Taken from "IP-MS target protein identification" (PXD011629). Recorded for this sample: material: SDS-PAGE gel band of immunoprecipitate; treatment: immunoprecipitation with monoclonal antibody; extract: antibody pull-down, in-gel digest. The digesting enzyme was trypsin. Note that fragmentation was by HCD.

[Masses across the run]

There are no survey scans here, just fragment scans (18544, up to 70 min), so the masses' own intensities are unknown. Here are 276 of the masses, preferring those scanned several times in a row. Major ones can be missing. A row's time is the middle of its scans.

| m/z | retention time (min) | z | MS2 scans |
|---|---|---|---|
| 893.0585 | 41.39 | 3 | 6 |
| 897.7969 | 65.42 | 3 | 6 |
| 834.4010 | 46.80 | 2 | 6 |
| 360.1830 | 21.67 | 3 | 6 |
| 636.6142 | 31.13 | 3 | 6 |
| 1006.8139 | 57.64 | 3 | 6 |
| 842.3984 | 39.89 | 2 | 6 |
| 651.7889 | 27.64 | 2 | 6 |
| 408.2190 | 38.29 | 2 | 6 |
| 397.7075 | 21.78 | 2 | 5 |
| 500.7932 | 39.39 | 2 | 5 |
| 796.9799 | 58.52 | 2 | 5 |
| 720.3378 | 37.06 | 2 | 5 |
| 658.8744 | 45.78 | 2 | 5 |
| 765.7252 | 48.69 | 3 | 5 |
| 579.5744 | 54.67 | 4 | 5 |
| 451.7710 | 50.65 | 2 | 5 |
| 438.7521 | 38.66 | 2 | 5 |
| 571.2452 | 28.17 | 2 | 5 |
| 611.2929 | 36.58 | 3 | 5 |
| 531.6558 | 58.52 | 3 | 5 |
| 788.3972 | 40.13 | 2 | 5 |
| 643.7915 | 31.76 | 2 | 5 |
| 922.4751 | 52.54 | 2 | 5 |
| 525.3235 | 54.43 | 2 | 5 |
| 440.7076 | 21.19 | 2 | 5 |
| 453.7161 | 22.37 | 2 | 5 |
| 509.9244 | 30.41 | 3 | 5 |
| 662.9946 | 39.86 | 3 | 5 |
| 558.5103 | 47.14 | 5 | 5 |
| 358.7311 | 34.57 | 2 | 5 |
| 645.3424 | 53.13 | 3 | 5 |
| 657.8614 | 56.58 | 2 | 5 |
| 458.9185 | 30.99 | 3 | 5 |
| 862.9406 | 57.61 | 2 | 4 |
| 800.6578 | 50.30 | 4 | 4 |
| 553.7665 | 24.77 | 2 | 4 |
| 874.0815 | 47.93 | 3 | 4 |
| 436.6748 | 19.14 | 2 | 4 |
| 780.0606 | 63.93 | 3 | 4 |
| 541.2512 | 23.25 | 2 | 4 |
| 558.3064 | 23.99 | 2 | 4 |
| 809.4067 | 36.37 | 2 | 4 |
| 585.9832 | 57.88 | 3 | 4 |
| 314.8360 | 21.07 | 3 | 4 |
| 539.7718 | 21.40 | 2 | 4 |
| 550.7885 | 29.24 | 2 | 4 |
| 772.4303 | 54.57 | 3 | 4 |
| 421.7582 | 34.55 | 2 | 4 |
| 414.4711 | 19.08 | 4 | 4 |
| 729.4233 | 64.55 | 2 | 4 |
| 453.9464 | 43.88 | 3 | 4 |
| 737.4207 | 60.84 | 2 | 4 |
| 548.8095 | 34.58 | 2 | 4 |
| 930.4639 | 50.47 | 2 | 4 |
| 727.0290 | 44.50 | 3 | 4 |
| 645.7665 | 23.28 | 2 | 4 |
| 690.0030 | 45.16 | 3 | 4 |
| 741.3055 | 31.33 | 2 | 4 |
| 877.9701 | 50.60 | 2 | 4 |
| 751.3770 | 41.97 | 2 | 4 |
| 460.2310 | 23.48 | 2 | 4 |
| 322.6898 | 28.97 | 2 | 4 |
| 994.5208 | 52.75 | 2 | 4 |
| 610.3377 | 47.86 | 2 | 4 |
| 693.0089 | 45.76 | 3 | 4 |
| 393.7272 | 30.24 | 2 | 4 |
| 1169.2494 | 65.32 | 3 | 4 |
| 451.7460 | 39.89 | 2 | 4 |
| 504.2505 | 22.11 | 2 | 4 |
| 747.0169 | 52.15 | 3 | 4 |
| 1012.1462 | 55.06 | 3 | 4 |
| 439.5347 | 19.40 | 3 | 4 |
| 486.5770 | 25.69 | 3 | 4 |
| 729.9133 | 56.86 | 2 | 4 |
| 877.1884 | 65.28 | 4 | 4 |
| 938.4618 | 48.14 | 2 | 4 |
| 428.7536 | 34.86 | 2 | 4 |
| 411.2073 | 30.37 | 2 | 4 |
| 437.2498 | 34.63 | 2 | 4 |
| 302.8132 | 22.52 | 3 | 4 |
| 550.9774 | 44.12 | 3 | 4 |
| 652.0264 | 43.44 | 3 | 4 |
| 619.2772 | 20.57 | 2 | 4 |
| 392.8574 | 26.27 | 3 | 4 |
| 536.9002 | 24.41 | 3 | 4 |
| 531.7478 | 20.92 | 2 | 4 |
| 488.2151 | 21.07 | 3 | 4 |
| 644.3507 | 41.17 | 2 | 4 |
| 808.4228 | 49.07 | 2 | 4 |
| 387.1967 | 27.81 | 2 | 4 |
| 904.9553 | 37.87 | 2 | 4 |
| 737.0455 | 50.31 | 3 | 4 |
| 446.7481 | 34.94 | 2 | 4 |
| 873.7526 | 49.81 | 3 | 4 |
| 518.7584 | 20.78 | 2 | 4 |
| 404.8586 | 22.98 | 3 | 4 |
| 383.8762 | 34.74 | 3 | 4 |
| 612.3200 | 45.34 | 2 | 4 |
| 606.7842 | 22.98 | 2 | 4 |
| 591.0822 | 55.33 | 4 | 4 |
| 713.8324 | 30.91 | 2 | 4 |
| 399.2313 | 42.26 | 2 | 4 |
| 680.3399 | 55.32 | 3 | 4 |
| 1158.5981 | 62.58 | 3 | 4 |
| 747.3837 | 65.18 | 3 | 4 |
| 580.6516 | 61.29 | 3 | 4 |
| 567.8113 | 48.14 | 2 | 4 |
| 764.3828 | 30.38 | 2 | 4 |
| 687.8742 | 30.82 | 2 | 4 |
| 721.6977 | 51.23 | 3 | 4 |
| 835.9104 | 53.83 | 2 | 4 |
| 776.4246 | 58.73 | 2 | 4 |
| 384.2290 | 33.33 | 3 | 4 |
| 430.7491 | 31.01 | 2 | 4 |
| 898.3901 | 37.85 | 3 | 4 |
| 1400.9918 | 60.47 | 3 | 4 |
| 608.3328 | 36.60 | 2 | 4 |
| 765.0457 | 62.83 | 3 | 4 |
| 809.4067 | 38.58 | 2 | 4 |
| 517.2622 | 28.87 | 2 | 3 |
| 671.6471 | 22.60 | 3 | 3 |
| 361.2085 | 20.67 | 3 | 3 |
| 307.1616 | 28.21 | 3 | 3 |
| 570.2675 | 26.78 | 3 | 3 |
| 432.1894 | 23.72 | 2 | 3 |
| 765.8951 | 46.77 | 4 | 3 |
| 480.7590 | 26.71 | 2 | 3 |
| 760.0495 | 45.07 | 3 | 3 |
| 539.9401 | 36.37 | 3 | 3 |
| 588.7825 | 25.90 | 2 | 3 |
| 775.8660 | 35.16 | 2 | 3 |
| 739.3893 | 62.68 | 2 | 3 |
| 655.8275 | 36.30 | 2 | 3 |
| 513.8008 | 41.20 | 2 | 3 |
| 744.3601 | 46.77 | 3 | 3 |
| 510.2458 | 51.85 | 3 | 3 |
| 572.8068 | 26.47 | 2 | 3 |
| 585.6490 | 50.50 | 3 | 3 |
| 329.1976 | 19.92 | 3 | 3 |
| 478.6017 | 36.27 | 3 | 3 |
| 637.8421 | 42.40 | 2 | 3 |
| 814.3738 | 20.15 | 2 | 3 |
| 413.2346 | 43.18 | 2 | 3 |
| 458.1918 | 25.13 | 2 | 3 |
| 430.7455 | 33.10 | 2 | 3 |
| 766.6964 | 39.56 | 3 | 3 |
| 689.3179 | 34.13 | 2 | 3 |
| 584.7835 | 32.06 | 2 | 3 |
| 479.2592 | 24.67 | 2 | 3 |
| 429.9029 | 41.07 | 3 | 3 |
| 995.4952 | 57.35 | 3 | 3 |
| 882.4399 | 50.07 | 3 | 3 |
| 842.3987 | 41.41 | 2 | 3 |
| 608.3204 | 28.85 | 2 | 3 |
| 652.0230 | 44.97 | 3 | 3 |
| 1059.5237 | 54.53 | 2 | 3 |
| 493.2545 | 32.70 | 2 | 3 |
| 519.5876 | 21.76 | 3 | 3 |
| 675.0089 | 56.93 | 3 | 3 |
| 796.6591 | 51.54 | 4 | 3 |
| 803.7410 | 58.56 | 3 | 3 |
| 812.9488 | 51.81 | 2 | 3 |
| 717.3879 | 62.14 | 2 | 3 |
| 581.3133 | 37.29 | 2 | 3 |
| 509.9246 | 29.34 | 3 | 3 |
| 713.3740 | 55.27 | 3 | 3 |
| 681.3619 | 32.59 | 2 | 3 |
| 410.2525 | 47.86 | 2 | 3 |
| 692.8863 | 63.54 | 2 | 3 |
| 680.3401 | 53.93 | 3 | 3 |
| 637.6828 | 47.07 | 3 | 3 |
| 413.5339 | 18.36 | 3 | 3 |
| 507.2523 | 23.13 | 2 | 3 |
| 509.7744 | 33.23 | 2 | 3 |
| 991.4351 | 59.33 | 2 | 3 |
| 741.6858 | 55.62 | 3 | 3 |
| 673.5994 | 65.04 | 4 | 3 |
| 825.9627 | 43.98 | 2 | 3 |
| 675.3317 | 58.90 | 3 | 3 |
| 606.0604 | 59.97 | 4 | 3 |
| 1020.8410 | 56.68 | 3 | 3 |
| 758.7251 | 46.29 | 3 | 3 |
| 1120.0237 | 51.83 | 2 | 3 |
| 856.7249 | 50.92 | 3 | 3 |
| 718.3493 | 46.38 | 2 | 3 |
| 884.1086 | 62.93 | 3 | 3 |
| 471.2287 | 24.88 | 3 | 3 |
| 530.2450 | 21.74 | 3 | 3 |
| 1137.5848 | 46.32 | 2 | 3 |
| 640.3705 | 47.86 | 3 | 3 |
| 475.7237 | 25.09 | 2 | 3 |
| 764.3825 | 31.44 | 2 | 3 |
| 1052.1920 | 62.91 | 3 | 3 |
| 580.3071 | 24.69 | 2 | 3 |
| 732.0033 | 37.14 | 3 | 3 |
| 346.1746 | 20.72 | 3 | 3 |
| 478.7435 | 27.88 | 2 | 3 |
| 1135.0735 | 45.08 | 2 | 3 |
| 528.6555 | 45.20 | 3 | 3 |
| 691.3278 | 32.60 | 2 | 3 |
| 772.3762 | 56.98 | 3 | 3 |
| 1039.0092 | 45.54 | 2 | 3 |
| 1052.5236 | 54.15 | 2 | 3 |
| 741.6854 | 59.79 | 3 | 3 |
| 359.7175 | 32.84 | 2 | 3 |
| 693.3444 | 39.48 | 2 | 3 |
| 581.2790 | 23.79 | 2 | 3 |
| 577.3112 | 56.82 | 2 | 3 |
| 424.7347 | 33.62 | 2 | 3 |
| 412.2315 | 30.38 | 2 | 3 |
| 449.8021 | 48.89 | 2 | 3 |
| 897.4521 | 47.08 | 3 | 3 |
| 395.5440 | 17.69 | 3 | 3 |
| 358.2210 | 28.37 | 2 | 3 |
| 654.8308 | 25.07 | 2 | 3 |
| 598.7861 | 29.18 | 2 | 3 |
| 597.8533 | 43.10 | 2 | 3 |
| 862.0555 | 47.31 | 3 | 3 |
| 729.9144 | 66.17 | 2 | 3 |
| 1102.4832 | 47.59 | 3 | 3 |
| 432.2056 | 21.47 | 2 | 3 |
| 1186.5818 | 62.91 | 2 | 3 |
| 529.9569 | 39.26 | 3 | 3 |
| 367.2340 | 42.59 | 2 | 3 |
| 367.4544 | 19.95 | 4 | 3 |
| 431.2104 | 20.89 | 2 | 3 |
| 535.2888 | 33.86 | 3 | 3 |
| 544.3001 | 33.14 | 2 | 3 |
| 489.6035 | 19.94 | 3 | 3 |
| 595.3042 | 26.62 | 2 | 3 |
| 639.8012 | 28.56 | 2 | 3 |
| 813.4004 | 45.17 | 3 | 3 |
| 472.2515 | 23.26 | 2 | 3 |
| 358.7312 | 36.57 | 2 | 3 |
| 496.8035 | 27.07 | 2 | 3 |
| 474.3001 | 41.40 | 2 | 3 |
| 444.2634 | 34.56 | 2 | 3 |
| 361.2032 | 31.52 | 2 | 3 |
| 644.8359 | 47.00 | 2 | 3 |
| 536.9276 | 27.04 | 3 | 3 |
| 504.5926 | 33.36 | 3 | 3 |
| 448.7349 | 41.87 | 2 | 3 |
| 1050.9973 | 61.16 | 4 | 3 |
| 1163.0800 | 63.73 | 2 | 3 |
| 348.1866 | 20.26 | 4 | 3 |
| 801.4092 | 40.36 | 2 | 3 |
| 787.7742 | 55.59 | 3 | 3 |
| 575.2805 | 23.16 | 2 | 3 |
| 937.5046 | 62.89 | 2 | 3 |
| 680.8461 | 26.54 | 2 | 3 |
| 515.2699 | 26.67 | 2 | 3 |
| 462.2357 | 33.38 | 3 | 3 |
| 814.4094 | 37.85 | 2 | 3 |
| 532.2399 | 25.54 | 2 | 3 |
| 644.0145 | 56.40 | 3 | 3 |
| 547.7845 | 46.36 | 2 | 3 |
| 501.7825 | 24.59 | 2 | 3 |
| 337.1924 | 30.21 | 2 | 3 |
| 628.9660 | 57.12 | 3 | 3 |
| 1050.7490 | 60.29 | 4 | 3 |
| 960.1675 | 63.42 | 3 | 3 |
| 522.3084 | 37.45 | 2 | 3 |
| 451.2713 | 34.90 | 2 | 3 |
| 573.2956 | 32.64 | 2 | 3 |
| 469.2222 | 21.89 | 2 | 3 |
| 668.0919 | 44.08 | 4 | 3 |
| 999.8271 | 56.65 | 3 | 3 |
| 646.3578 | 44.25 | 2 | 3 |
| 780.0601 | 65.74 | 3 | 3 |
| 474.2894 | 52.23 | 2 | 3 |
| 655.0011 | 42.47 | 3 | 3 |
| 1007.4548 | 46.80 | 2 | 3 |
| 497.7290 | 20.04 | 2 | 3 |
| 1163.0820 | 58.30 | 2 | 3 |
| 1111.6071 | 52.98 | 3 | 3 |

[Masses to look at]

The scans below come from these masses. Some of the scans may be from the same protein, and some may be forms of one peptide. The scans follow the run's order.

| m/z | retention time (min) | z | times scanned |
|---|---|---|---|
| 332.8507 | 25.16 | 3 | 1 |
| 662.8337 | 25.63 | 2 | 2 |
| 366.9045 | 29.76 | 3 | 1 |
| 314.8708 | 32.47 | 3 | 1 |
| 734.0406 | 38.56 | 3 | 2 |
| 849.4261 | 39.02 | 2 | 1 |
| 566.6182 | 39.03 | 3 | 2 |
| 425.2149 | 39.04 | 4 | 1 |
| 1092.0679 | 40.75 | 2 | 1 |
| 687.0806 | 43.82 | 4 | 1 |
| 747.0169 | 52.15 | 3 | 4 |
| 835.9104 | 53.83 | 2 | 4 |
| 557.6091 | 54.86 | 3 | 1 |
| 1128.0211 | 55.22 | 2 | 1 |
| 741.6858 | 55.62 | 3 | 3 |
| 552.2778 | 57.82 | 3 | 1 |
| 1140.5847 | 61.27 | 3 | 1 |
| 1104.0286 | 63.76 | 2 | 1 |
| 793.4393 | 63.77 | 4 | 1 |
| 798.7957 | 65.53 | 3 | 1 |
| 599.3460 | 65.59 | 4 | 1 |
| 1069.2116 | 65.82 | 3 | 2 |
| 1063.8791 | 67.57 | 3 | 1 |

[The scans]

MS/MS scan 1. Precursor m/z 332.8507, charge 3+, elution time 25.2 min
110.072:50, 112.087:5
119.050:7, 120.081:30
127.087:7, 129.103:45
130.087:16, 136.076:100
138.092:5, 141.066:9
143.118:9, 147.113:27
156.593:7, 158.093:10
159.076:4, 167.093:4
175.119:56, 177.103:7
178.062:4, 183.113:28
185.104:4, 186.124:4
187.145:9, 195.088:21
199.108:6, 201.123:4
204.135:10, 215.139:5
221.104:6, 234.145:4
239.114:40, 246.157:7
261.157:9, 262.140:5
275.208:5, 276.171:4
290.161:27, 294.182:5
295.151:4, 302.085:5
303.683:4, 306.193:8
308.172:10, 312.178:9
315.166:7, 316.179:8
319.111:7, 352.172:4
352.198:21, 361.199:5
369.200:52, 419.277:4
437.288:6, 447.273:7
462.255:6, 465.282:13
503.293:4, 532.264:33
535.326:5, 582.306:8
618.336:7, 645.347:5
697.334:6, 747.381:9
Labelled peaks: 175.119 is y(1), 312.178 is y(2), 156.593 is y(2)²⁺, 369.200 is y(3), 185.104 is y(3)²⁺, 532.264 is y(4), 645.347 is y(5), 239.114 is b(2), 352.198 is b(3), 465.282 is b(4), 158.093 is y(1)-NH3, 295.151 is y(2)-NH3, 352.172 is y(3)-NH3, 221.104 is b(2)-H2O, 447.273 is b(4)-H2O, 437.288 is a(4), 167.093 is int. GH-CO, 187.145 is int. TL-CO, 195.088 is int. GH, 215.139 is int. TL, 110.072 is imm. H, 112.087 is imm. R-NH3, 136.076 is imm. Y
Assignment: HTLLYGHR
Probability: 99%
Source protein: Galectin-8 (LGALS8, O00214, Homo sapiens)

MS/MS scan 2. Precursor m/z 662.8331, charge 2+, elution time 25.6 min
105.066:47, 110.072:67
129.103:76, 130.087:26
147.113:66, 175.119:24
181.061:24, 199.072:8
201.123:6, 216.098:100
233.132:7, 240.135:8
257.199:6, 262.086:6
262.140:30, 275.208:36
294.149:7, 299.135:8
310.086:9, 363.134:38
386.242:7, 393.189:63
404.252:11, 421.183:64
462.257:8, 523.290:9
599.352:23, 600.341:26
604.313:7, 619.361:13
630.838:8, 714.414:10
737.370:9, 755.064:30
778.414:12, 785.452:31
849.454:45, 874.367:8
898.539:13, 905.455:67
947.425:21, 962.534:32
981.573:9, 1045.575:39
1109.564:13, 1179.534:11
Labelled peaks: 147.113 is y(1), 275.208 is y(2), 404.252 is y(3), 778.414 is y(6), 849.454 is y(7), 962.534 is y(8), 1109.564 is y(9), 216.098 is b(2), 363.134 is b(3), 129.103 is y(1)-H2O, 130.087 is y(1)-NH3, 257.199 is y(2)-H2O, 386.242 is y(3)-H2O, 714.414 is y(6)-CH4SO, 785.452 is y(7)-CH4SO, 898.539 is y(8)-CH4SO, 1045.575 is y(9)-CH4SO, 199.072 is b(2)-NH3, 299.135 is b(3)-CH4SO, 630.838 is p-CH4SO²⁺
Assignment: SQM[Oxidation]LAM[Oxidation]NIEKK
Probability: 99%
Source protein: Eukaryotic translation initiation factor 3 subunit E (EIF3E, P60228, Homo sapiens) (or a close relative)

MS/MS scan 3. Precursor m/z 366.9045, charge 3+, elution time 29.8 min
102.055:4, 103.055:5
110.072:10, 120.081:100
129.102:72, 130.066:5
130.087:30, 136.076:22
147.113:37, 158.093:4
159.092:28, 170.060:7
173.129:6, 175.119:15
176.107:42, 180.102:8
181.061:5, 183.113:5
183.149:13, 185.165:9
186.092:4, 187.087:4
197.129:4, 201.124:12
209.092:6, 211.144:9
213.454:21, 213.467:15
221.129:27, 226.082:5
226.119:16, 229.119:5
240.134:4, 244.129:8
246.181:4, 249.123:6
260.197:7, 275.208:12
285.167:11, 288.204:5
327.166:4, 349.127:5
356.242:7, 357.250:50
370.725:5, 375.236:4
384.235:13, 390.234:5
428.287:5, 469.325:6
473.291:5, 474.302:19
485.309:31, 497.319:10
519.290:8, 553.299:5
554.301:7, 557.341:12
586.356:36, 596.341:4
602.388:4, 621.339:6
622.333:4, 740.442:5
Labelled peaks: 147.113 is y(1), 246.181 is y(2), 602.388 is y(5), 285.167 is b(2), 384.235 is b(3), 497.319 is b(4), 740.442 is b(6), 370.725 is b(6)²⁺, 129.102 is y(1)-H2O, 130.087 is y(1)-NH3, 356.242 is a(3), 469.325 is a(4)
Assignment: RQVLKDLVK
Probability: 90%
Source protein: Eukaryotic translation initiation factor 3 subunit E (EIF3E, P60228, Homo sapiens) (or a close relative)
Probably mixed in: FTGAPLK (2+, m/z 367.22): 249.123 is b(2), 260.197 is y(2), 357.250 is y(3), 428.287 is y(4), 485.309 is y(5), 586.356 is y(6)

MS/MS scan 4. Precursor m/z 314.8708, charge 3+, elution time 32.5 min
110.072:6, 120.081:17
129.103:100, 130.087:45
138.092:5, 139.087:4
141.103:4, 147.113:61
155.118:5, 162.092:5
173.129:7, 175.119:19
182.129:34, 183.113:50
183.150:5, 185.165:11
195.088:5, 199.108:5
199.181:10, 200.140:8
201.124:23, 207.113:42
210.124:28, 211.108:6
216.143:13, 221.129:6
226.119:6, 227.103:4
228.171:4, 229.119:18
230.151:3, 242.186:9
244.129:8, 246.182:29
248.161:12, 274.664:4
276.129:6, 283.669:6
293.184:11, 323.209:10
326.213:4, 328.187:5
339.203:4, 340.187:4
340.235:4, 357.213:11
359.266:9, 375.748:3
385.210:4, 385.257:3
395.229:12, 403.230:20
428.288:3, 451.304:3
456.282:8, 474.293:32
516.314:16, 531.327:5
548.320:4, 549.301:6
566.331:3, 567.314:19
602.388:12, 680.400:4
Against scan 3, the neutral mass is about 156.10 Da lighter. The peaks in common include scan 3's y(1), y(2) and y(5).
Labelled peaks: 147.113 is y(1), 246.182 is y(2), 359.266 is y(3), 474.293 is y(4), 602.388 is y(5), 129.103 is y(1)-H2O, 130.087 is y(1)-NH3, 228.171 is y(2)-H2O, 456.282 is y(4)-H2O, 293.184 is y(5)-NH3²⁺, 210.124 is b(2)-H2O, 211.108 is b(2)-NH3, 323.209 is b(3)-H2O, 451.304 is b(4)-H2O, 566.331 is b(5)-H2O, 567.314 is b(5)-NH3, 283.669 is b(5)-H2O²⁺, 680.400 is b(6)-NH3, 200.140 is a(2), 328.187 is int. DLV, 357.213 is int. LKD
Assignment: QVLKDLVK
Probability: 99%
Source protein: Eukaryotic translation initiation factor 3 subunit E (EIF3E, P60228, Homo sapiens) (or a close relative)

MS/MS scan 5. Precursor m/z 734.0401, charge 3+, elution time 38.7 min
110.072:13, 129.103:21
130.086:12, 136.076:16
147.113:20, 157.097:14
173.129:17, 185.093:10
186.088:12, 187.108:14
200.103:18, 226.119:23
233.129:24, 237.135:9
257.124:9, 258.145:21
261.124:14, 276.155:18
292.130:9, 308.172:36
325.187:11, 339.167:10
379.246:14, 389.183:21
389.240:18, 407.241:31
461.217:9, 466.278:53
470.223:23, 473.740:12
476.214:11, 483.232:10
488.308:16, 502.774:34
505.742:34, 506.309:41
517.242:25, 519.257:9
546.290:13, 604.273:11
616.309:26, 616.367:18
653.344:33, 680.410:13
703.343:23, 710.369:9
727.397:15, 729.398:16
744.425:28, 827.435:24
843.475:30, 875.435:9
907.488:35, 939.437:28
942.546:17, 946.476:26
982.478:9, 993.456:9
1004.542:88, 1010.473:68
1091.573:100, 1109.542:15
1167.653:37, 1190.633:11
Labelled peaks: 147.113 is y(1), 276.155 is y(2), 389.240 is y(3), 488.308 is y(4), 616.367 is y(5), 744.425 is y(6), 907.488 is y(7), 1004.542 is y(8), 502.774 is y(8)²⁺, 1091.573 is y(9), 546.290 is y(9)²⁺, 1190.633 is y(10), 308.172 is b(3), 407.241 is b(4), 506.309 is b(5), 653.344 is b(6), 710.369 is b(7), 939.437 is b(9), 470.223 is b(9)²⁺, 1010.473 is b(10), 505.742 is b(10)²⁺, 1109.542 is b(11), 129.103 is y(1)-H2O, 130.086 is y(1)-NH3, 258.145 is y(2)-H2O, 727.397 is y(6)-NH3, 875.435 is b(9)-CH4SO, 461.217 is b(9)-H2O²⁺, 946.476 is b(10)-CH4SO, 379.246 is a(4), 982.478 is a(10), 157.097 is int. SP-CO, 185.093 is int. SP, 186.088 is int. NA, 187.108 is int. VS, 233.129 is int. PY-CO, 237.135 is int. HV, 257.124 is int. QQ, 261.124 is int. PY, 292.130 is int. YQ, 389.183 is int. PYQ, 476.214 is int. SPYQ, 517.242 is int. PYQQ, 519.257 is int. YQQV, 616.309 is int. PYQQV, 729.398 is int. PYQQVI, 110.072 is imm. H, 136.076 is imm. Y
Assignment: LGHVVM[Oxidation]GN[Deamidated]NAVSPYQQVIEK
Probability: 55%
Also possible: LGHVVM[Oxidation]GNN[Deamidated]AVSPYQQVIEK (45%)
Positional isomers that this scan does not fully resolve.
Source protein: Eukaryotic translation initiation factor 3 subunit E (EIF3E, P60228, Homo sapiens) (or a close relative)

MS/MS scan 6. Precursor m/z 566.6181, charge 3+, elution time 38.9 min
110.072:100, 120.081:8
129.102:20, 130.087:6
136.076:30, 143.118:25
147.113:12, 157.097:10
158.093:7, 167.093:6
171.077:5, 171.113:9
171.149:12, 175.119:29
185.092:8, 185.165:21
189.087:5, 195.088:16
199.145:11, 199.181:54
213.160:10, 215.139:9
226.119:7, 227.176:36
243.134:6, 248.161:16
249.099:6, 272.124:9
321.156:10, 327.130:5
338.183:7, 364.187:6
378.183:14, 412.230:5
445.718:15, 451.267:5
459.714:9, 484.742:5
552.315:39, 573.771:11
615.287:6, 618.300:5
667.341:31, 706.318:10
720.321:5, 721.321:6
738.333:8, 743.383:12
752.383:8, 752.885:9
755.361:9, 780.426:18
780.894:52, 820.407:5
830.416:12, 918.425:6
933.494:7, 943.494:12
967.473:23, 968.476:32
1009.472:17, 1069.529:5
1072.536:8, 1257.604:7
Labelled peaks: 175.119 is y(1), 338.183 is y(2), 451.267 is y(3), 552.315 is y(4), 667.341 is y(5), 780.426 is y(6), 943.494 is y(7), 1072.536 is y(8), 752.383 is y(11)²⁺, 780.894 is y(12)²⁺, 195.088 is b(2), 755.361 is b(6), 378.183 is b(6)²⁺, 918.425 is b(7), 459.714 is b(7)²⁺, 573.771 is b(9)²⁺, 158.093 is y(1)-NH3, 321.156 is y(2)-NH3, 743.383 is y(11)-H2O²⁺, 738.333 is b(6)-NH3, 615.287 is b(10)-H2O²⁺, 167.093 is a(2), 215.139 is int. TL, 110.072 is imm. H, 120.081 is imm. F, 136.076 is imm. Y, 752.885 is y(11)²⁺+i
Assignment: HGFRQEYLDTLYR
Probability: 99%
Source protein: Eukaryotic translation initiation factor 3 subunit E (EIF3E, P60228, Homo sapiens) (or a close relative)

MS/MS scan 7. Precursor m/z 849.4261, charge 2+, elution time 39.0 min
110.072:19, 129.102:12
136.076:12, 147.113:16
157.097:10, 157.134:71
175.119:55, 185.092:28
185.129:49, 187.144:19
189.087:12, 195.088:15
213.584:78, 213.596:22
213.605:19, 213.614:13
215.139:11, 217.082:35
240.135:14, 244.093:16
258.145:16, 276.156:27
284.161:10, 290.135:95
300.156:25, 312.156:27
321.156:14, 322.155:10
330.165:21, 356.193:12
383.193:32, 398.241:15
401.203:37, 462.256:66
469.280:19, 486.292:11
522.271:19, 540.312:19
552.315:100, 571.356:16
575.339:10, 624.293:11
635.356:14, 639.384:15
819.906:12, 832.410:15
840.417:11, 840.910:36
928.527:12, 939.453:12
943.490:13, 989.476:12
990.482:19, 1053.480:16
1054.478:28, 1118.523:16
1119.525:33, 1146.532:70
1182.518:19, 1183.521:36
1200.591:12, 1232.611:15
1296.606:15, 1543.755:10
The same neutral mass as scan 6, at another charge and at about the same time. The peaks in common include that scan's b(2), y(1), y(4) and y(7).
Labelled peaks: 175.119 is y(1), 552.315 is y(4), 943.490 is y(7), 1200.591 is y(9), 195.088 is b(2), 1146.532 is b(9), 624.293 is b(10)²⁺, 321.156 is y(2)-NH3, 1543.755 is y(12)-NH3, 840.417 is p-H2O²⁺, 840.910 is p-NH3²⁺, 312.156 is int. LDT-H2O, 330.165 is int. LDT, 110.072 is imm. H, 136.076 is imm. Y
Assignment: HGFRQEYLDTLYR
Probability: 99%
Source protein: Eukaryotic translation initiation factor 3 subunit E (EIF3E, P60228, Homo sapiens) (or a close relative)

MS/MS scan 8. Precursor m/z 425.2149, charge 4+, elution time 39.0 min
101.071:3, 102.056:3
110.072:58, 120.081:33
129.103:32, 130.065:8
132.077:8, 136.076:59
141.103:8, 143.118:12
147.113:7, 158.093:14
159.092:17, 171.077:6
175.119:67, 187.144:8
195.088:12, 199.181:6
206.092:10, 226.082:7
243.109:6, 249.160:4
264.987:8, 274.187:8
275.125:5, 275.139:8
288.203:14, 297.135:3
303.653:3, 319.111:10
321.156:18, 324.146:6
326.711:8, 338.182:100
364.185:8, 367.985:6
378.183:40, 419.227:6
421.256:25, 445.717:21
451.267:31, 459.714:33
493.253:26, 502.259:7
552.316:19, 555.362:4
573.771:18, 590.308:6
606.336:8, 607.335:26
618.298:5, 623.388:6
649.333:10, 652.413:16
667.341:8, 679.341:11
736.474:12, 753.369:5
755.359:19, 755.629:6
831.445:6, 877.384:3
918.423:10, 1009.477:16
The same neutral mass as scan 6, in a different charge state and at about the same time. Shared peaks include that scan's b(7), b(7)²⁺, b(9)²⁺, y(1), y(2), y(3), y(4) and y(5).
Labelled peaks: 175.119 is y(1), 338.182 is y(2), 451.267 is y(3), 552.316 is y(4), 667.341 is y(5), 195.088 is b(2), 755.359 is b(6), 378.183 is b(6)²⁺, 918.423 is b(7), 459.714 is b(7)²⁺, 573.771 is b(9)²⁺, 158.093 is y(1)-NH3, 321.156 is y(2)-NH3, 649.333 is y(5)-H2O, 324.146 is b(3)-H2O, 753.369 is b(12)-H2O²⁺, 101.071 is imm. Q, 102.056 is imm. E, 110.072 is imm. H, 120.081 is imm. F, 136.076 is imm. Y
Assignment: HGFRQEYLDTLYR
Probability: 99%
Source protein: Eukaryotic translation initiation factor 3 subunit E (EIF3E, P60228, Homo sapiens) (or a close relative)

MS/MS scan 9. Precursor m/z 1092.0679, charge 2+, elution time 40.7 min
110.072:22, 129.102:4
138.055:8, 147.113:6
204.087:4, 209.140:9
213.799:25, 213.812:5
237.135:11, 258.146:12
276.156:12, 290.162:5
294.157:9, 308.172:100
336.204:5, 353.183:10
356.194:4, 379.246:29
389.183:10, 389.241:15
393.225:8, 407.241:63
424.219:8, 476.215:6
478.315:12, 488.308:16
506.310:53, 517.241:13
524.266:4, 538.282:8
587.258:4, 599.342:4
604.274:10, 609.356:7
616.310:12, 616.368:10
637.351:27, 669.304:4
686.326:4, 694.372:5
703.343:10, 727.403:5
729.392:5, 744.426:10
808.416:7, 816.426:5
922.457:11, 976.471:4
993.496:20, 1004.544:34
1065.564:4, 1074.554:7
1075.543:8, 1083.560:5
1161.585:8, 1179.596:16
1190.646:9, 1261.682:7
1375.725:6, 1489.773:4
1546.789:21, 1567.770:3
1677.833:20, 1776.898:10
Labelled peaks: 147.113 is y(1), 276.156 is y(2), 389.241 is y(3), 488.308 is y(4), 616.368 is y(5), 744.426 is y(6), 1004.544 is y(8), 1190.646 is y(10), 1261.682 is y(11), 1375.725 is y(12), 1489.773 is y(13), 1546.789 is y(14), 1677.833 is y(15), 1776.898 is y(16), 308.172 is b(3), 407.241 is b(4), 506.310 is b(5), 637.351 is b(6), 694.372 is b(7), 808.416 is b(8), 922.457 is b(9), 993.496 is b(10), 1179.596 is b(12), 1567.770 is b(15), 129.102 is y(1)-H2O, 258.146 is y(2)-H2O, 599.342 is y(5)-NH3, 727.403 is y(6)-NH3, 290.162 is b(3)-H2O, 976.471 is b(10)-NH3, 1074.554 is b(11)-H2O, 1075.543 is b(11)-NH3, 1161.585 is b(12)-H2O, 379.246 is a(4), 478.315 is a(5), 609.356 is a(6), 1083.560 is p-NH3²⁺, 209.140 is int. HV-CO, 237.135 is int. HV, 294.157 is int. GHV, 336.204 is int. HVV, 356.194 is int. QQV, 389.183 is int. PYQ, 393.225 is int. GHVV, 476.215 is int. SPYQ, 517.241 is int. PYQQ, 616.310 is int. PYQQV, 729.392 is int. PYQQVI, 110.072 is imm. H
Assignment: LGHVVMGNNAVSPYQQVIEK
Probability: 99%
Source protein: Eukaryotic translation initiation factor 3 subunit E (EIF3E, P60228, Homo sapiens) (or a close relative)

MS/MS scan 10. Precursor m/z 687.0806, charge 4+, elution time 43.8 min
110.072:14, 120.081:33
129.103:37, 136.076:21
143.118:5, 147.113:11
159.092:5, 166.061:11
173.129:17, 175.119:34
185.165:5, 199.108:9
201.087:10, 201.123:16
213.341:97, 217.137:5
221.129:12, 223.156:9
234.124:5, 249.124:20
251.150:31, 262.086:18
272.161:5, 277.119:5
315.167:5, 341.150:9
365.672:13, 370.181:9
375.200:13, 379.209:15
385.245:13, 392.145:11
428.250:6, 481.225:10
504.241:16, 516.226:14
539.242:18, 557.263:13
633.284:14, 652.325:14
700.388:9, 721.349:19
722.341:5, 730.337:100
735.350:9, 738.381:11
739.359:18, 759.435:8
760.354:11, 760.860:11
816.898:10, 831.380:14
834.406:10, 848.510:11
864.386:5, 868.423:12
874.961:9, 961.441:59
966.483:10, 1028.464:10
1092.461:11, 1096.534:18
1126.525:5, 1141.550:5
Labelled peaks: 175.119 is y(1), 375.200 is y(3), 504.241 is y(4), 633.284 is y(5), 730.337 is y(6), 365.672 is y(6)²⁺, 831.380 is y(7), 1092.461 is y(9), 760.354 is y(13)²⁺, 816.898 is y(14)²⁺, 251.150 is b(2), 379.209 is b(3), 539.242 is b(4), 652.325 is b(5), 739.359 is b(6), 370.181 is b(6)²⁺, 966.483 is b(8), 557.263 is b(9)²⁺, 1028.464 is y(9)-CH4SO, 1141.550 is y(10)-CH4SO, 721.349 is b(6)-H2O, 223.156 is a(2), 173.129 is int. IS-CO, 199.108 is int. TP, 201.087 is int. EA, 201.123 is int. IS, 262.086 is int. NM[Oxidation], 315.167 is int. SIN, 428.250 is int. ISIN, 110.072 is imm. H, 760.860 is y(13)²⁺+i
Assignment: IHQC[Carbamidomethyl]ISINM[Oxidation]LADKLNM[Oxidation]TPEEAER
Probability: 99%
Source protein: Eukaryotic translation initiation factor 3 subunit E (EIF3E, P60228, Homo sapiens)

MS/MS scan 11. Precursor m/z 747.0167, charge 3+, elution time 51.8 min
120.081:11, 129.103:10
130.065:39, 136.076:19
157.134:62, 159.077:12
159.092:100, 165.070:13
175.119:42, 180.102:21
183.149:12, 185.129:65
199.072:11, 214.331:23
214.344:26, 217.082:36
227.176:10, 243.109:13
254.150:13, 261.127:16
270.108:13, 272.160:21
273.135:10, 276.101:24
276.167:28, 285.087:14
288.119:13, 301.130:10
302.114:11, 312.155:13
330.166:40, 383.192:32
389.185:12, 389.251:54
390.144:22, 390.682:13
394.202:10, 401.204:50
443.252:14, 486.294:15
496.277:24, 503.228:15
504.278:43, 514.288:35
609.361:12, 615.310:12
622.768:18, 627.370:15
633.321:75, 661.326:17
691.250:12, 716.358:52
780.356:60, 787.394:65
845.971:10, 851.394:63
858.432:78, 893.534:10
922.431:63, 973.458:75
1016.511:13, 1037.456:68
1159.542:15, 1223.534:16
Labelled peaks: 175.119 is y(1), 276.167 is y(2), 389.251 is y(3), 504.278 is y(4), 633.321 is y(5), 780.356 is y(6), 390.682 is y(6)²⁺, 851.394 is y(7), 922.431 is y(8), 1037.456 is y(9), 1223.534 is y(10), 185.129 is b(2), 272.160 is b(3), 401.204 is b(4), 514.288 is b(5), 627.370 is b(6), 1016.511 is b(9), 615.310 is y(5)-H2O, 716.358 is y(6)-CH4SO, 787.394 is y(7)-CH4SO, 858.432 is y(8)-CH4SO, 973.458 is y(9)-CH4SO, 1159.542 is y(10)-CH4SO, 254.150 is b(3)-H2O, 383.192 is b(4)-H2O, 496.277 is b(5)-H2O, 609.361 is b(6)-H2O, 157.134 is a(2), 486.294 is a(5), 159.077 is int. AS, 199.072 is int. SE-H2O, 217.082 is int. SE, 227.176 is int. IL, 243.109 is int. QN, 261.127 is int. LM[Oxidation], 270.108 is int. ASE-H2O, 273.135 is int. NW-CO, 276.101 is int. M[Oxidation]Q, 288.119 is int. ASE, 301.130 is int. NW, 302.114 is int. WD, 312.155 is int. SEI-H2O, 330.166 is int. SEI, 389.185 is int. LM[Oxidation]Q, 390.144 is int. M[Oxidation]QN, 443.252 is int. SEIL, 503.228 is int. LM[Oxidation]QN, 159.092 is imm. W
Assignment: LASEILM[Oxidation]QNWDAAM[Oxidation]EDLTR
Probability: 99%
Source protein: Eukaryotic translation initiation factor 3 subunit E (EIF3E, P60228, Homo sapiens)

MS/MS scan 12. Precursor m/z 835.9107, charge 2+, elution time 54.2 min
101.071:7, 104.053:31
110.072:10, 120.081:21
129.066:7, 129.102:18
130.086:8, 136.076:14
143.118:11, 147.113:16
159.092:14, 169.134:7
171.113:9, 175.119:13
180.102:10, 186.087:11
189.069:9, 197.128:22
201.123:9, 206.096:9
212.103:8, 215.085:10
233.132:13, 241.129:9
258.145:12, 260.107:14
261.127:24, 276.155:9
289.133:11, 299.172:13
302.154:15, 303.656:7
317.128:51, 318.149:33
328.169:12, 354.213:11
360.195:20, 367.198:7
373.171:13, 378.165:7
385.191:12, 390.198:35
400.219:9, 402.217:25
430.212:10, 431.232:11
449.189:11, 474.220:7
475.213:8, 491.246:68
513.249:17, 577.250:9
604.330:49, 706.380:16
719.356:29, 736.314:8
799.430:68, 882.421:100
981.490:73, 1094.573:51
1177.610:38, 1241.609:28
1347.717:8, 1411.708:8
Labelled peaks: 147.113 is y(1), 276.155 is y(2), 390.198 is y(3), 491.246 is y(4), 604.330 is y(5), 719.356 is y(6), 882.421 is y(7), 981.490 is y(8), 1094.573 is y(9), 1241.609 is y(10), 1411.708 is y(12), 129.066 is b(2), 260.107 is b(3), 317.128 is b(4), 430.212 is b(5), 577.250 is b(6), 129.102 is y(1)-H2O, 130.086 is y(1)-NH3, 258.145 is y(2)-H2O, 373.171 is y(3)-NH3, 474.220 is y(4)-NH3, 1177.610 is y(10)-CH4SO, 1347.717 is y(12)-CH4SO, 513.249 is b(6)-CH4SO, 101.071 is a(2), 289.133 is a(4), 402.217 is a(5), 143.118 is int. GI-CO, 171.113 is int. GI, 189.069 is int. MG, 233.132 is int. IM[Oxidation]-CO, 261.127 is int. IM[Oxidation], 302.154 is int. MGI, 318.149 is int. GIM[Oxidation], 360.195 is int. M[Oxidation]LV, 378.165 is int. VYD, 431.232 is int. GIM[Oxidation]L, 449.189 is int. MGIM[Oxidation], 104.053 is imm. M, 136.076 is imm. Y
Assignment: GAMGIM[Oxidation]LVYDITNEK
Probability: 99%
Source protein: Ras-related protein Rab-8A (RAB8A, P61006, Homo sapiens) (or a close relative)

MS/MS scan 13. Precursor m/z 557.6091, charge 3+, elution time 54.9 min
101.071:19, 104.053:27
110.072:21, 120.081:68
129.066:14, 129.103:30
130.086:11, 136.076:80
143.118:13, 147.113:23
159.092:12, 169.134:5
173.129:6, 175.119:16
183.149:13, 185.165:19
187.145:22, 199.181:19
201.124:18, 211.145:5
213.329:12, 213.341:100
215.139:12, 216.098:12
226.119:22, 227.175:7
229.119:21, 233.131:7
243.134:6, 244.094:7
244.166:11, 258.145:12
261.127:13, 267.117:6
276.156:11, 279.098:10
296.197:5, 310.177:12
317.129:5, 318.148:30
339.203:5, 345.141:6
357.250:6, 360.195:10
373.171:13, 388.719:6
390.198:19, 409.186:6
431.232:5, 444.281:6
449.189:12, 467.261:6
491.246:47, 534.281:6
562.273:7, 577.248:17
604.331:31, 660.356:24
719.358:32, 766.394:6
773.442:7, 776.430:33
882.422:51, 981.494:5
The same neutral mass as scan 12, in a different charge state. Recurring here: that scan's y(1), y(2), y(3), y(4), y(5), y(6), y(7) and y(8).
Labelled peaks: 147.113 is y(1), 276.156 is y(2), 390.198 is y(3), 491.246 is y(4), 604.331 is y(5), 719.358 is y(6), 882.422 is y(7), 981.494 is y(8), 129.066 is b(2), 317.129 is b(4), 577.248 is b(6), 129.103 is y(1)-H2O, 130.086 is y(1)-NH3, 258.145 is y(2)-H2O, 373.171 is y(3)-NH3, 101.071 is a(2), 318.148 is int. GIM[Oxidation], 345.141 is int. TNE, 360.195 is int. M[Oxidation]LV, 431.232 is int. GIM[Oxidation]L, 449.189 is int. MGIM[Oxidation], 104.053 is imm. M, 136.076 is imm. Y
Assignment: GAMGIM[Oxidation]LVYDITNEK
Probability: 95%
Also possible: GAM[Oxidation]GIMLVYDITNEK (5%)
Positional isomers that this scan does not fully resolve.
Source protein: Ras-related protein Rab-8A (RAB8A, P61006, Homo sapiens) (or a close relative)

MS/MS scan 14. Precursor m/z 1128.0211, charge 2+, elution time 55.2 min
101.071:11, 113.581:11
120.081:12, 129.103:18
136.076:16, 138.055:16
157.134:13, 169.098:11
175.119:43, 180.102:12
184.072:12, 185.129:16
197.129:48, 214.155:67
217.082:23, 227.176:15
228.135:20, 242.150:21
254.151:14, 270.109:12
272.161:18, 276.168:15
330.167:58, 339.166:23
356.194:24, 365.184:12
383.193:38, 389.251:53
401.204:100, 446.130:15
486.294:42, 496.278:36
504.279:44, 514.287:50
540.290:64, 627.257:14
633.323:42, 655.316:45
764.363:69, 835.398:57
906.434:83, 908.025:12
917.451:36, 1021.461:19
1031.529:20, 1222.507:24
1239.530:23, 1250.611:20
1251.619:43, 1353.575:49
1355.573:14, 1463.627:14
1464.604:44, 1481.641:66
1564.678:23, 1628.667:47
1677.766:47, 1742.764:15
Relative to scan 11, this peptide measures about 16.00 Da heavier. Recurring here: that scan's b(3), b(4), b(5), y(1), y(2), y(3), y(4) and y(5). Shifted by that mass: scan 11's y(10) to 1239.530.
Labelled peaks: 175.119 is y(1), 276.168 is y(2), 389.251 is y(3), 504.279 is y(4), 633.323 is y(5), 764.363 is y(6), 835.398 is y(7), 906.434 is y(8), 1021.461 is y(9), 1239.530 is y(10), 1353.575 is y(11), 1481.641 is y(12), 1628.667 is y(13), 185.129 is b(2), 272.161 is b(3), 401.204 is b(4), 514.287 is b(5), 1222.507 is y(10)-NH3, 1463.627 is y(12)-H2O, 1464.604 is y(12)-NH3, 1564.678 is y(13)-CH4SO, 1677.766 is y(14)-CH4SO, 254.151 is b(3)-H2O, 383.193 is b(4)-H2O, 496.278 is b(5)-H2O, 157.134 is a(2), 486.294 is a(5), 217.082 is int. SE, 227.176 is int. IL, 330.167 is int. SEI, 101.071 is imm. Q
Assignment: LASEILM[Oxidation]QNW[Dioxidation]DAAMEDLTR
Probability: 90%
Source protein: Eukaryotic translation initiation factor 3 subunit E (EIF3E, P60228, Homo sapiens)

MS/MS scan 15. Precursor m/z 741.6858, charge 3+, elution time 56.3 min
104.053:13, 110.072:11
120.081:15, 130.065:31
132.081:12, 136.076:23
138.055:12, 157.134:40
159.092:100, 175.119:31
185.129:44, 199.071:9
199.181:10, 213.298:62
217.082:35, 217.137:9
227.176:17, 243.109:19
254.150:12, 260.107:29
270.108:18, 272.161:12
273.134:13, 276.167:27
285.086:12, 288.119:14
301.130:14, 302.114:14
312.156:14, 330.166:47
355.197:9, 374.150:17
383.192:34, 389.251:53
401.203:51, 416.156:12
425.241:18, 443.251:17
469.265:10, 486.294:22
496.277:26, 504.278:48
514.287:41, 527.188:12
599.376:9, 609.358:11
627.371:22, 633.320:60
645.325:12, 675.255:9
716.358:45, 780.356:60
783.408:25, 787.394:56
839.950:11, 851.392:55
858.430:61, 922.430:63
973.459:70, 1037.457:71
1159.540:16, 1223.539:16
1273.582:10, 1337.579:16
Against scan 11, the neutral mass is about 15.99 Da lighter. The peaks in common include that scan's y(3), y(4), y(5), y(6), y(7), y(8), y(9) and y(10).
Labelled peaks: 175.119 is y(1), 276.167 is y(2), 389.251 is y(3), 504.278 is y(4), 633.320 is y(5), 780.356 is y(6), 851.392 is y(7), 922.430 is y(8), 1037.457 is y(9), 1223.539 is y(10), 1337.579 is y(11), 185.129 is b(2), 272.161 is b(3), 401.203 is b(4), 514.287 is b(5), 627.371 is b(6), 716.358 is y(6)-CH4SO, 787.394 is y(7)-CH4SO, 858.430 is y(8)-CH4SO, 973.459 is y(9)-CH4SO, 1159.540 is y(10)-CH4SO, 1273.582 is y(11)-CH4SO, 254.150 is b(3)-H2O, 383.192 is b(4)-H2O, 496.277 is b(5)-H2O, 609.358 is b(6)-H2O, 157.134 is a(2), 486.294 is a(5), 599.376 is a(6), 199.071 is int. SE-H2O, 199.181 is int. IL-CO, 217.082 is int. SE, 227.176 is int. IL, 243.109 is int. QN, 260.107 is int. MQ, 270.108 is int. ASE-H2O, 273.134 is int. NW-CO, 288.119 is int. ASE, 301.130 is int. NW, 302.114 is int. WD, 312.156 is int. SEI-H2O, 330.166 is int. SEI, 374.150 is int. MQN, 416.156 is int. NWD, 443.251 is int. SEIL, 104.053 is imm. M, 159.092 is imm. W
Assignment: LASEILMQNWDAAM[Oxidation]EDLTR
Probability: 99%
Source protein: Eukaryotic translation initiation factor 3 subunit E (EIF3E, P60228, Homo sapiens)

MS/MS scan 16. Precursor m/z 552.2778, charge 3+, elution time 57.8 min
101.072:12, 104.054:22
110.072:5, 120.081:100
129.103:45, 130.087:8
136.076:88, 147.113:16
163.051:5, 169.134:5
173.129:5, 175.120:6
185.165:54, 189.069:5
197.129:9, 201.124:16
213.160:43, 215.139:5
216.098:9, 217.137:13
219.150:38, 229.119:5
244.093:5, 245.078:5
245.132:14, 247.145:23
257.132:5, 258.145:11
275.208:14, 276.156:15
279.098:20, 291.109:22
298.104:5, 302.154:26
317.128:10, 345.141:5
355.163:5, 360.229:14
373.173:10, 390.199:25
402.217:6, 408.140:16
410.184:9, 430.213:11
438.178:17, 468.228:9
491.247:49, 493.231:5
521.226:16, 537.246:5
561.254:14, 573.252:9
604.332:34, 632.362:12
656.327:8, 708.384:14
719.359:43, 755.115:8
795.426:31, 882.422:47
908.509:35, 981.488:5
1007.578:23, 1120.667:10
Relative to scan 13, this peptide measures about 15.99 Da lighter. Recurring here: scan 13's y(1), y(2), y(3), y(4), y(5), y(6), y(7) and y(8). Shifted by that mass: scan 13's b(6) to 561.254.
Labelled peaks: 147.113 is y(1), 276.156 is y(2), 390.199 is y(3), 491.247 is y(4), 604.332 is y(5), 719.359 is y(6), 882.422 is y(7), 981.488 is y(8), 317.128 is b(4), 430.213 is b(5), 561.254 is b(6), 129.103 is y(1)-H2O, 130.087 is y(1)-NH3, 258.145 is y(2)-H2O, 373.173 is y(3)-NH3, 656.327 is b(7)-H2O, 101.072 is a(2), 402.217 is a(5), 302.154 is int. MGI, 345.141 is int. TNE, 493.231 is int. YDIT, 104.054 is imm. M, 136.076 is imm. Y
Assignment: GAMGIMLVYDITNEK
Probability: 99%
Source protein: Ras-related protein Rab-8A (RAB8A, P61006, Homo sapiens) (or a close relative)

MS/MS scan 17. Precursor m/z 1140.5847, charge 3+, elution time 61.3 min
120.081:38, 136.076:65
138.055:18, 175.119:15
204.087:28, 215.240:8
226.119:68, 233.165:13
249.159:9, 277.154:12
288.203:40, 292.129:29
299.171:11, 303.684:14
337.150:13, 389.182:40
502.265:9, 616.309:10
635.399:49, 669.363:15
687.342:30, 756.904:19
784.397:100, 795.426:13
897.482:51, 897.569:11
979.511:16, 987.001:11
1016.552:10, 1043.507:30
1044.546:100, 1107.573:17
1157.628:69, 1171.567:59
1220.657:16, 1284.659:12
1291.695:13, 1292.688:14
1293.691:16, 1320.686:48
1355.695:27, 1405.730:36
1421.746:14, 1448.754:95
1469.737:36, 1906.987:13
Labelled peaks: 175.119 is y(1), 288.203 is y(2), 635.399 is y(5), 795.426 is y(6), 1043.507 is y(8), 1171.567 is y(9), 1284.659 is y(10), 1355.695 is y(11), 1469.737 is y(12), 669.363 is b(6), 784.397 is b(7), 897.482 is b(8), 1044.546 is b(9), 1157.628 is b(10), 1320.686 is b(11), 1448.754 is b(12), 979.511 is y(8)-CH4SO, 1107.573 is y(9)-CH4SO, 1220.657 is y(10)-CH4SO, 1291.695 is y(11)-CH4SO, 1405.730 is y(12)-CH4SO, 1906.987 is y(16)-CH4SO, 1016.552 is a(9), 226.119 is int. QP, 249.159 is int. LY-CO, 277.154 is int. LY, 292.129 is int. YQ, 299.171 is int. LNA, 389.182 is int. YQP, 502.265 is int. LYQP, 616.309 is int. PQYLN, 687.342 is int. PQYLNA, 120.081 is imm. F, 136.076 is imm. Y, 1292.688 is y(11)-CH4SO+i, 1293.691 is y(11)-CH4SO+2i
Assignment: GRDNIIDLFLYQPQYLNAIQTM[Oxidation]C[Carbamidomethyl]PHILR as its M+1 isotope
Probability: 98%
Source protein: Eukaryotic translation initiation factor 3 subunit E (EIF3E, P60228, Homo sapiens)

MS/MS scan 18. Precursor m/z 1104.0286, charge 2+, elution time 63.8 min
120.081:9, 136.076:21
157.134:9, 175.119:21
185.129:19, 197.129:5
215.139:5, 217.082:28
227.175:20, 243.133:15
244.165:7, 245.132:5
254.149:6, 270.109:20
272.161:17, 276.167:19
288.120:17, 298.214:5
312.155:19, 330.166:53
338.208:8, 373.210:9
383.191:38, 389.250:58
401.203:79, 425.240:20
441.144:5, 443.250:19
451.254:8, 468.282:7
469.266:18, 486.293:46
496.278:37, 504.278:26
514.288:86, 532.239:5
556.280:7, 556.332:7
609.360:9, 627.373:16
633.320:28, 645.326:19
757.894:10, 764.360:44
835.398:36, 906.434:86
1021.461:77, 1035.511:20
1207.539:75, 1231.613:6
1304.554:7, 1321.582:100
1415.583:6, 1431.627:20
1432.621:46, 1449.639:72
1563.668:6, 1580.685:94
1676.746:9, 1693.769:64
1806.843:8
Relative to scan 15, the neutral mass is about 15.99 Da lighter. Shared peaks include that scan's b(4), b(5), b(6), y(1), y(2), y(3), y(4) and y(5). Shifted by that mass: scan 15's y(6) to 764.360, y(7) to 835.398, y(8) to 906.434, y(9) to 1021.461, y(10) to 1207.539.
Labelled peaks: 175.119 is y(1), 276.167 is y(2), 389.250 is y(3), 504.278 is y(4), 633.320 is y(5), 764.360 is y(6), 835.398 is y(7), 906.434 is y(8), 1021.461 is y(9), 1207.539 is y(10), 1321.582 is y(11), 1449.639 is y(12), 1580.685 is y(13), 1693.769 is y(14), 1806.843 is y(15), 185.129 is b(2), 272.161 is b(3), 401.203 is b(4), 514.288 is b(5), 627.373 is b(6), 1304.554 is y(11)-NH3, 1431.627 is y(12)-H2O, 1432.621 is y(12)-NH3, 1563.668 is y(13)-NH3, 1676.746 is y(14)-NH3, 254.149 is b(3)-H2O, 383.191 is b(4)-H2O, 496.278 is b(5)-H2O, 609.360 is b(6)-H2O, 157.134 is a(2), 244.165 is a(3), 373.210 is a(4), 486.293 is a(5), 197.129 is int. LT-H2O, 215.139 is int. LT, 217.082 is int. SE, 227.175 is int. IL, 243.133 is int. EI, 245.132 is int. LM, 270.109 is int. ASE-H2O, 288.120 is int. ASE, 312.155 is int. SEI-H2O, 330.166 is int. SEI, 443.250 is int. SEIL
Assignment: LASEILMQNWDAAMEDLTR
Probability: 99%
Source protein: Eukaryotic translation initiation factor 3 subunit E (EIF3E, P60228, Homo sapiens)

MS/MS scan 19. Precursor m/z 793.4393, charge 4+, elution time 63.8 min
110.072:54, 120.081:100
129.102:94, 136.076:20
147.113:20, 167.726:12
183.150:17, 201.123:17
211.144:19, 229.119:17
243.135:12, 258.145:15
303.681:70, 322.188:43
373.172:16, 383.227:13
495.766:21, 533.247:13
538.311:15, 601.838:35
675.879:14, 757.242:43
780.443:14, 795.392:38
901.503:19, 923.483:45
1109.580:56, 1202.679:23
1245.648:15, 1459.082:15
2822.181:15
Labelled peaks: 147.113 is y(1), 795.392 is y(6), 923.483 is y(7), 1109.580 is y(9), 322.188 is b(3), 495.766 is b(8)²⁺, 1202.679 is b(10), 601.838 is b(10)²⁺, 780.443 is b(13)²⁺, 901.503 is b(15)²⁺, 129.102 is y(1)-H2O, 258.145 is y(2)-H2O, 373.172 is y(3)-NH3, 183.150 is int. PL-CO, 201.123 is int. LS, 211.144 is int. PL, 229.119 is int. LD, 243.135 is int. LE, 110.072 is imm. H, 120.081 is imm. F, 136.076 is imm. Y
Assignment: IAHFLDRHLVFPLLEFLSVKEIYNEK
Probability: 90%
Source protein: Eukaryotic translation initiation factor 3 subunit E (EIF3E, P60228, Homo sapiens) (or a close relative)

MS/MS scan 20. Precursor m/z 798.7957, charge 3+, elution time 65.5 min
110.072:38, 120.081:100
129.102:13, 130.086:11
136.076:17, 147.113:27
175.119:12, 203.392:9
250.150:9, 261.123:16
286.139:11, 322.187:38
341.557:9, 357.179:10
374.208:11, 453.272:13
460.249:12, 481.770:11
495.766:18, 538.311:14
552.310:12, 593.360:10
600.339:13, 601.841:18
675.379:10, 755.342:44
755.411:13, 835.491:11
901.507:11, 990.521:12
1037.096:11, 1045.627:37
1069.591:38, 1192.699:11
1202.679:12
Against scan 19, the neutral mass is about 776.36 Da lighter. The peaks in common include that scan's b(3), b(8)²⁺, b(10), b(10)²⁺, b(15)²⁺ and y(1).
Labelled peaks: 147.113 is y(1), 593.360 is y(5), 835.491 is y(7), 1045.627 is y(9), 1192.699 is y(10), 1037.096 is y(17)²⁺, 322.187 is b(3), 990.521 is b(8), 495.766 is b(8)²⁺, 552.310 is b(9)²⁺, 1202.679 is b(10), 601.841 is b(10)²⁺, 675.379 is b(11)²⁺, 901.507 is b(15)²⁺, 129.102 is y(1)-H2O, 130.086 is y(1)-NH3, 453.272 is int. PLLE, 600.339 is int. PLLEF, 110.072 is imm. H, 120.081 is imm. F
Assignment: IAHFLDRHLVFPLLEFLSVK
Probability: 90%
Source protein: Eukaryotic translation initiation factor 3 subunit E (EIF3E, P60228, Homo sapiens) (or a close relative)

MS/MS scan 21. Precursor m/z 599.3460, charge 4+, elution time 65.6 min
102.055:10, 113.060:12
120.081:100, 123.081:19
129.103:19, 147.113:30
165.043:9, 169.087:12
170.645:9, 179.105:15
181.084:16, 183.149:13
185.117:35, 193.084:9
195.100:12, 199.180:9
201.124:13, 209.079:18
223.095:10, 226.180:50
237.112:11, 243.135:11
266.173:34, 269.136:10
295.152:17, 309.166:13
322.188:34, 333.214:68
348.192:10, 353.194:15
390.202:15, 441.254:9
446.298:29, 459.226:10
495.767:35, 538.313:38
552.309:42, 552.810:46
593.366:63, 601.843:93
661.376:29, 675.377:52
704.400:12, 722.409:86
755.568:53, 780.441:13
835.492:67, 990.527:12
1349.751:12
The same neutral mass as scan 20, at another charge and at about the same time. Recurring here: that scan's b(8), b(8)²⁺, b(9)²⁺, b(10)²⁺, b(11)²⁺, y(1), y(5) and y(7).
Labelled peaks: 147.113 is y(1), 333.214 is y(3), 446.298 is y(4), 593.366 is y(5), 722.409 is y(6), 835.492 is y(7), 322.188 is b(3), 990.527 is b(8), 495.767 is b(8)²⁺, 552.309 is b(9)²⁺, 601.843 is b(10)²⁺, 1349.751 is b(11), 675.377 is b(11)²⁺, 780.441 is b(13)²⁺, 129.103 is y(1)-H2O, 704.400 is y(6)-H2O, 353.194 is y(6)-NH3²⁺, 201.124 is int. LS, 243.135 is int. LE, 348.192 is int. FLS, 390.202 is int. LEF, 102.055 is imm. E, 120.081 is imm. F, 552.810 is b(9)²⁺+i
Assignment: IAHFLDRHLVFPLLEFLSVK
Probability: 99%
Source protein: Eukaryotic translation initiation factor 3 subunit E (EIF3E, P60228, Homo sapiens) (or a close relative)

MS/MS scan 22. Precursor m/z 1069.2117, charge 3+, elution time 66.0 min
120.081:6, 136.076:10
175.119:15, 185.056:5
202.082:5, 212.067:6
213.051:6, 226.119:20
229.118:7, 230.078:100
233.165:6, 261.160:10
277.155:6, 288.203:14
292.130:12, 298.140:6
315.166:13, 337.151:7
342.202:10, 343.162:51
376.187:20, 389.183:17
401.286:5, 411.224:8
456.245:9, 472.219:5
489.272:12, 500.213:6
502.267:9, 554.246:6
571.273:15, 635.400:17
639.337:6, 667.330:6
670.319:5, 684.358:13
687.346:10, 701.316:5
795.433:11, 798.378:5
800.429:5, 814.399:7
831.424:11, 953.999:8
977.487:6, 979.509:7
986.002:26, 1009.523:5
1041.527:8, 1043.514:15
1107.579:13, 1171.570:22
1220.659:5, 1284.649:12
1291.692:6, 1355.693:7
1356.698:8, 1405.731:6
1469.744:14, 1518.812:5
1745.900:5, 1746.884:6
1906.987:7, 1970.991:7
Labelled peaks: 175.119 is y(1), 288.203 is y(2), 401.286 is y(3), 635.400 is y(5), 795.433 is y(6), 1043.514 is y(8), 1171.570 is y(9), 1284.649 is y(10), 1355.693 is y(11), 1469.744 is y(12), 1745.900 is y(14), 1970.991 is y(16), 986.002 is y(16)²⁺, 230.078 is b(2), 343.162 is b(3), 456.245 is b(4), 571.273 is b(5), 684.358 is b(6), 831.424 is b(7), 1107.579 is b(9), 261.160 is y(4)-NH3²⁺, 979.509 is y(8)-CH4SO, 1220.659 is y(10)-CH4SO, 1291.692 is y(11)-CH4SO, 1405.731 is y(12)-CH4SO, 1906.987 is y(16)-CH4SO, 953.999 is y(16)-CH4SO²⁺, 977.487 is y(16)-NH3²⁺, 1041.527 is y(17)-NH3²⁺, 212.067 is b(2)-H2O, 213.051 is b(2)-NH3, 554.246 is b(5)-NH3, 667.330 is b(6)-NH3, 814.399 is b(7)-NH3, 202.082 is a(2), 315.166 is a(3), 226.119 is int. QP, 229.118 is int. ID, 277.155 is int. LY, 292.130 is int. YQ, 342.202 is int. IID, 376.187 is int. DLF, 389.183 is int. YQP, 489.272 is int. IDLF, 502.267 is int. LYQP, 687.346 is int. PQYLNA, 120.081 is imm. F, 136.076 is imm. Y, 1356.698 is y(11)+i
Assignment: DNIIDLFLYQPQYLNAIQTM[Oxidation]C[Carbamidomethyl]PHILR
Probability: 99%
Source protein: Eukaryotic translation initiation factor 3 subunit E (EIF3E, P60228, Homo sapiens)

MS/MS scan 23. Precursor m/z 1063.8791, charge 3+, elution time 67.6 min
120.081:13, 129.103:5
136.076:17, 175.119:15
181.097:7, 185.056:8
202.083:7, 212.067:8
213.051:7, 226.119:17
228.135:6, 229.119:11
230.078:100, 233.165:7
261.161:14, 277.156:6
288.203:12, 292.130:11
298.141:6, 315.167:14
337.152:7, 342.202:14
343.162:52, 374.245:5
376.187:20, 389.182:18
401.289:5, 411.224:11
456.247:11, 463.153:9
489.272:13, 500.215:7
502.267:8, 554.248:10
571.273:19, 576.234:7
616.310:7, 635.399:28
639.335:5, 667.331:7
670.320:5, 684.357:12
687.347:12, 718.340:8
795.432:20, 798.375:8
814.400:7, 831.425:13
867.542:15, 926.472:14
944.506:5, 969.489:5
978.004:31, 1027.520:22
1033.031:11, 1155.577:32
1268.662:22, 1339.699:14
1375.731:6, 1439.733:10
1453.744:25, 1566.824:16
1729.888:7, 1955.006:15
Relative to scan 22, the neutral mass is about 16.00 Da lighter. The peaks in common include that scan's b(5), b(6), b(7), y(1), y(2), y(3), y(5) and y(6). Shifted by that mass: scan 22's y(8) to 1027.520, y(9) to 1155.577, y(10) to 1268.662, y(11) to 1339.699, y(12) to 1453.744.
Labelled peaks: 175.119 is y(1), 288.203 is y(2), 401.289 is y(3), 635.399 is y(5), 795.432 is y(6), 926.472 is y(7), 1027.520 is y(8), 1155.577 is y(9), 1268.662 is y(10), 1339.699 is y(11), 1453.744 is y(12), 1566.824 is y(13), 1729.888 is y(14), 1955.006 is y(16), 978.004 is y(16)²⁺, 230.078 is b(2), 343.162 is b(3), 456.247 is b(4), 571.273 is b(5), 684.357 is b(6), 831.425 is b(7), 944.506 is b(8), 261.161 is y(4)-NH3²⁺, 969.489 is y(16)-NH3²⁺, 1033.031 is y(17)-H2O²⁺, 212.067 is b(2)-H2O, 213.051 is b(2)-NH3, 554.248 is b(5)-NH3, 667.331 is b(6)-NH3, 814.400 is b(7)-NH3, 202.083 is a(2), 315.167 is a(3), 226.119 is int. QP, 228.135 is int. NI, 229.119 is int. ID, 277.156 is int. LY, 292.130 is int. YQ, 342.202 is int. IID, 374.245 is int. LFL, 376.187 is int. DLF, 389.182 is int. YQP, 489.272 is int. IDLF, 502.267 is int. LYQP, 616.310 is int. PQYLN, 687.347 is int. PQYLNA, 120.081 is imm. F, 136.076 is imm. Y
Assignment: DNIIDLFLYQPQYLNAIQTMC[Carbamidomethyl]PHILR
Probability: 99%
Source protein: Eukaryotic translation initiation factor 3 subunit E (EIF3E, P60228, Homo sapiens)

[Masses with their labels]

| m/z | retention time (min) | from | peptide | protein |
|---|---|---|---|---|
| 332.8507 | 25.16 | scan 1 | HTLLYGHR | LGALS8 |
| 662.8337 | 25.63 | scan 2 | SQM[Oxidation]LAM[Oxidation]NIEKK | EIF3E (or a close relative) |
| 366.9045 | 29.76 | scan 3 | RQVLKDLVK | EIF3E (or a close relative) |
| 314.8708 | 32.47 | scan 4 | QVLKDLVK | EIF3E (or a close relative) |
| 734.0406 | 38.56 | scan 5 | LGHVVM[Oxidation]GN[Deamidated]NAVSPYQQVIEK (site uncertain) | EIF3E (or a close relative) |
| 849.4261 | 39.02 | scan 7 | HGFRQEYLDTLYR | EIF3E (or a close relative) |
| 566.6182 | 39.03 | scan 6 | HGFRQEYLDTLYR | EIF3E (or a close relative) |
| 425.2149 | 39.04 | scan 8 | HGFRQEYLDTLYR | EIF3E (or a close relative) |
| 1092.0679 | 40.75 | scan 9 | LGHVVMGNNAVSPYQQVIEK | EIF3E (or a close relative) |
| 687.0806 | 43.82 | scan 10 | IHQC[Carbamidomethyl]ISINM[Oxidation]LADKLNM[Oxidation]TPEEAER | EIF3E |
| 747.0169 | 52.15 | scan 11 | LASEILM[Oxidation]QNWDAAM[Oxidation]EDLTR | EIF3E |
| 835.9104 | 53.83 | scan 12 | GAMGIM[Oxidation]LVYDITNEK | RAB8A (or a close relative) |
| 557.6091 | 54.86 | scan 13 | GAMGIM[Oxidation]LVYDITNEK (site uncertain) | RAB8A (or a close relative) |
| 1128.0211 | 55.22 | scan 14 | LASEILM[Oxidation]QNW[Dioxidation]DAAMEDLTR | EIF3E |
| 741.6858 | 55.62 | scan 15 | LASEILMQNWDAAM[Oxidation]EDLTR | EIF3E |
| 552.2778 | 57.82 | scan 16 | GAMGIMLVYDITNEK | RAB8A (or a close relative) |
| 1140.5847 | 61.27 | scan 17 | GRDNIIDLFLYQPQYLNAIQTM[Oxidation]C[Carbamidomethyl]PHILR as its M+1 isotope | EIF3E |
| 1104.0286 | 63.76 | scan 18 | LASEILMQNWDAAMEDLTR | EIF3E |
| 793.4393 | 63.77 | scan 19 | IAHFLDRHLVFPLLEFLSVKEIYNEK | EIF3E (or a close relative) |
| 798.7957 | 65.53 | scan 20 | IAHFLDRHLVFPLLEFLSVK | EIF3E (or a close relative) |
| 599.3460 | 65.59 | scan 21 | IAHFLDRHLVFPLLEFLSVK | EIF3E (or a close relative) |
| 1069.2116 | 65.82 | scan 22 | DNIIDLFLYQPQYLNAIQTM[Oxidation]C[Carbamidomethyl]PHILR | EIF3E |
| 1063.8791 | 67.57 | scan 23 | DNIIDLFLYQPQYLNAIQTMC[Carbamidomethyl]PHILR | EIF3E |

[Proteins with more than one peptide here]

- Scans 2, 3, 4, 5, 6, 7, 8, 9, 10, 11, 14, 15, 17, 18, 19, 20, 21, 22 and 23: 11 peptides of Eukaryotic translation initiation factor 3 subunit E (EIF3E, P60228, Homo sapiens). These scans cover residues 10-35, 121-133, 173-191, 228-255, 271-279, 347-369, 388-407 and 415-425 of its 445 residues. 7 of the peptides could also come from a close relative.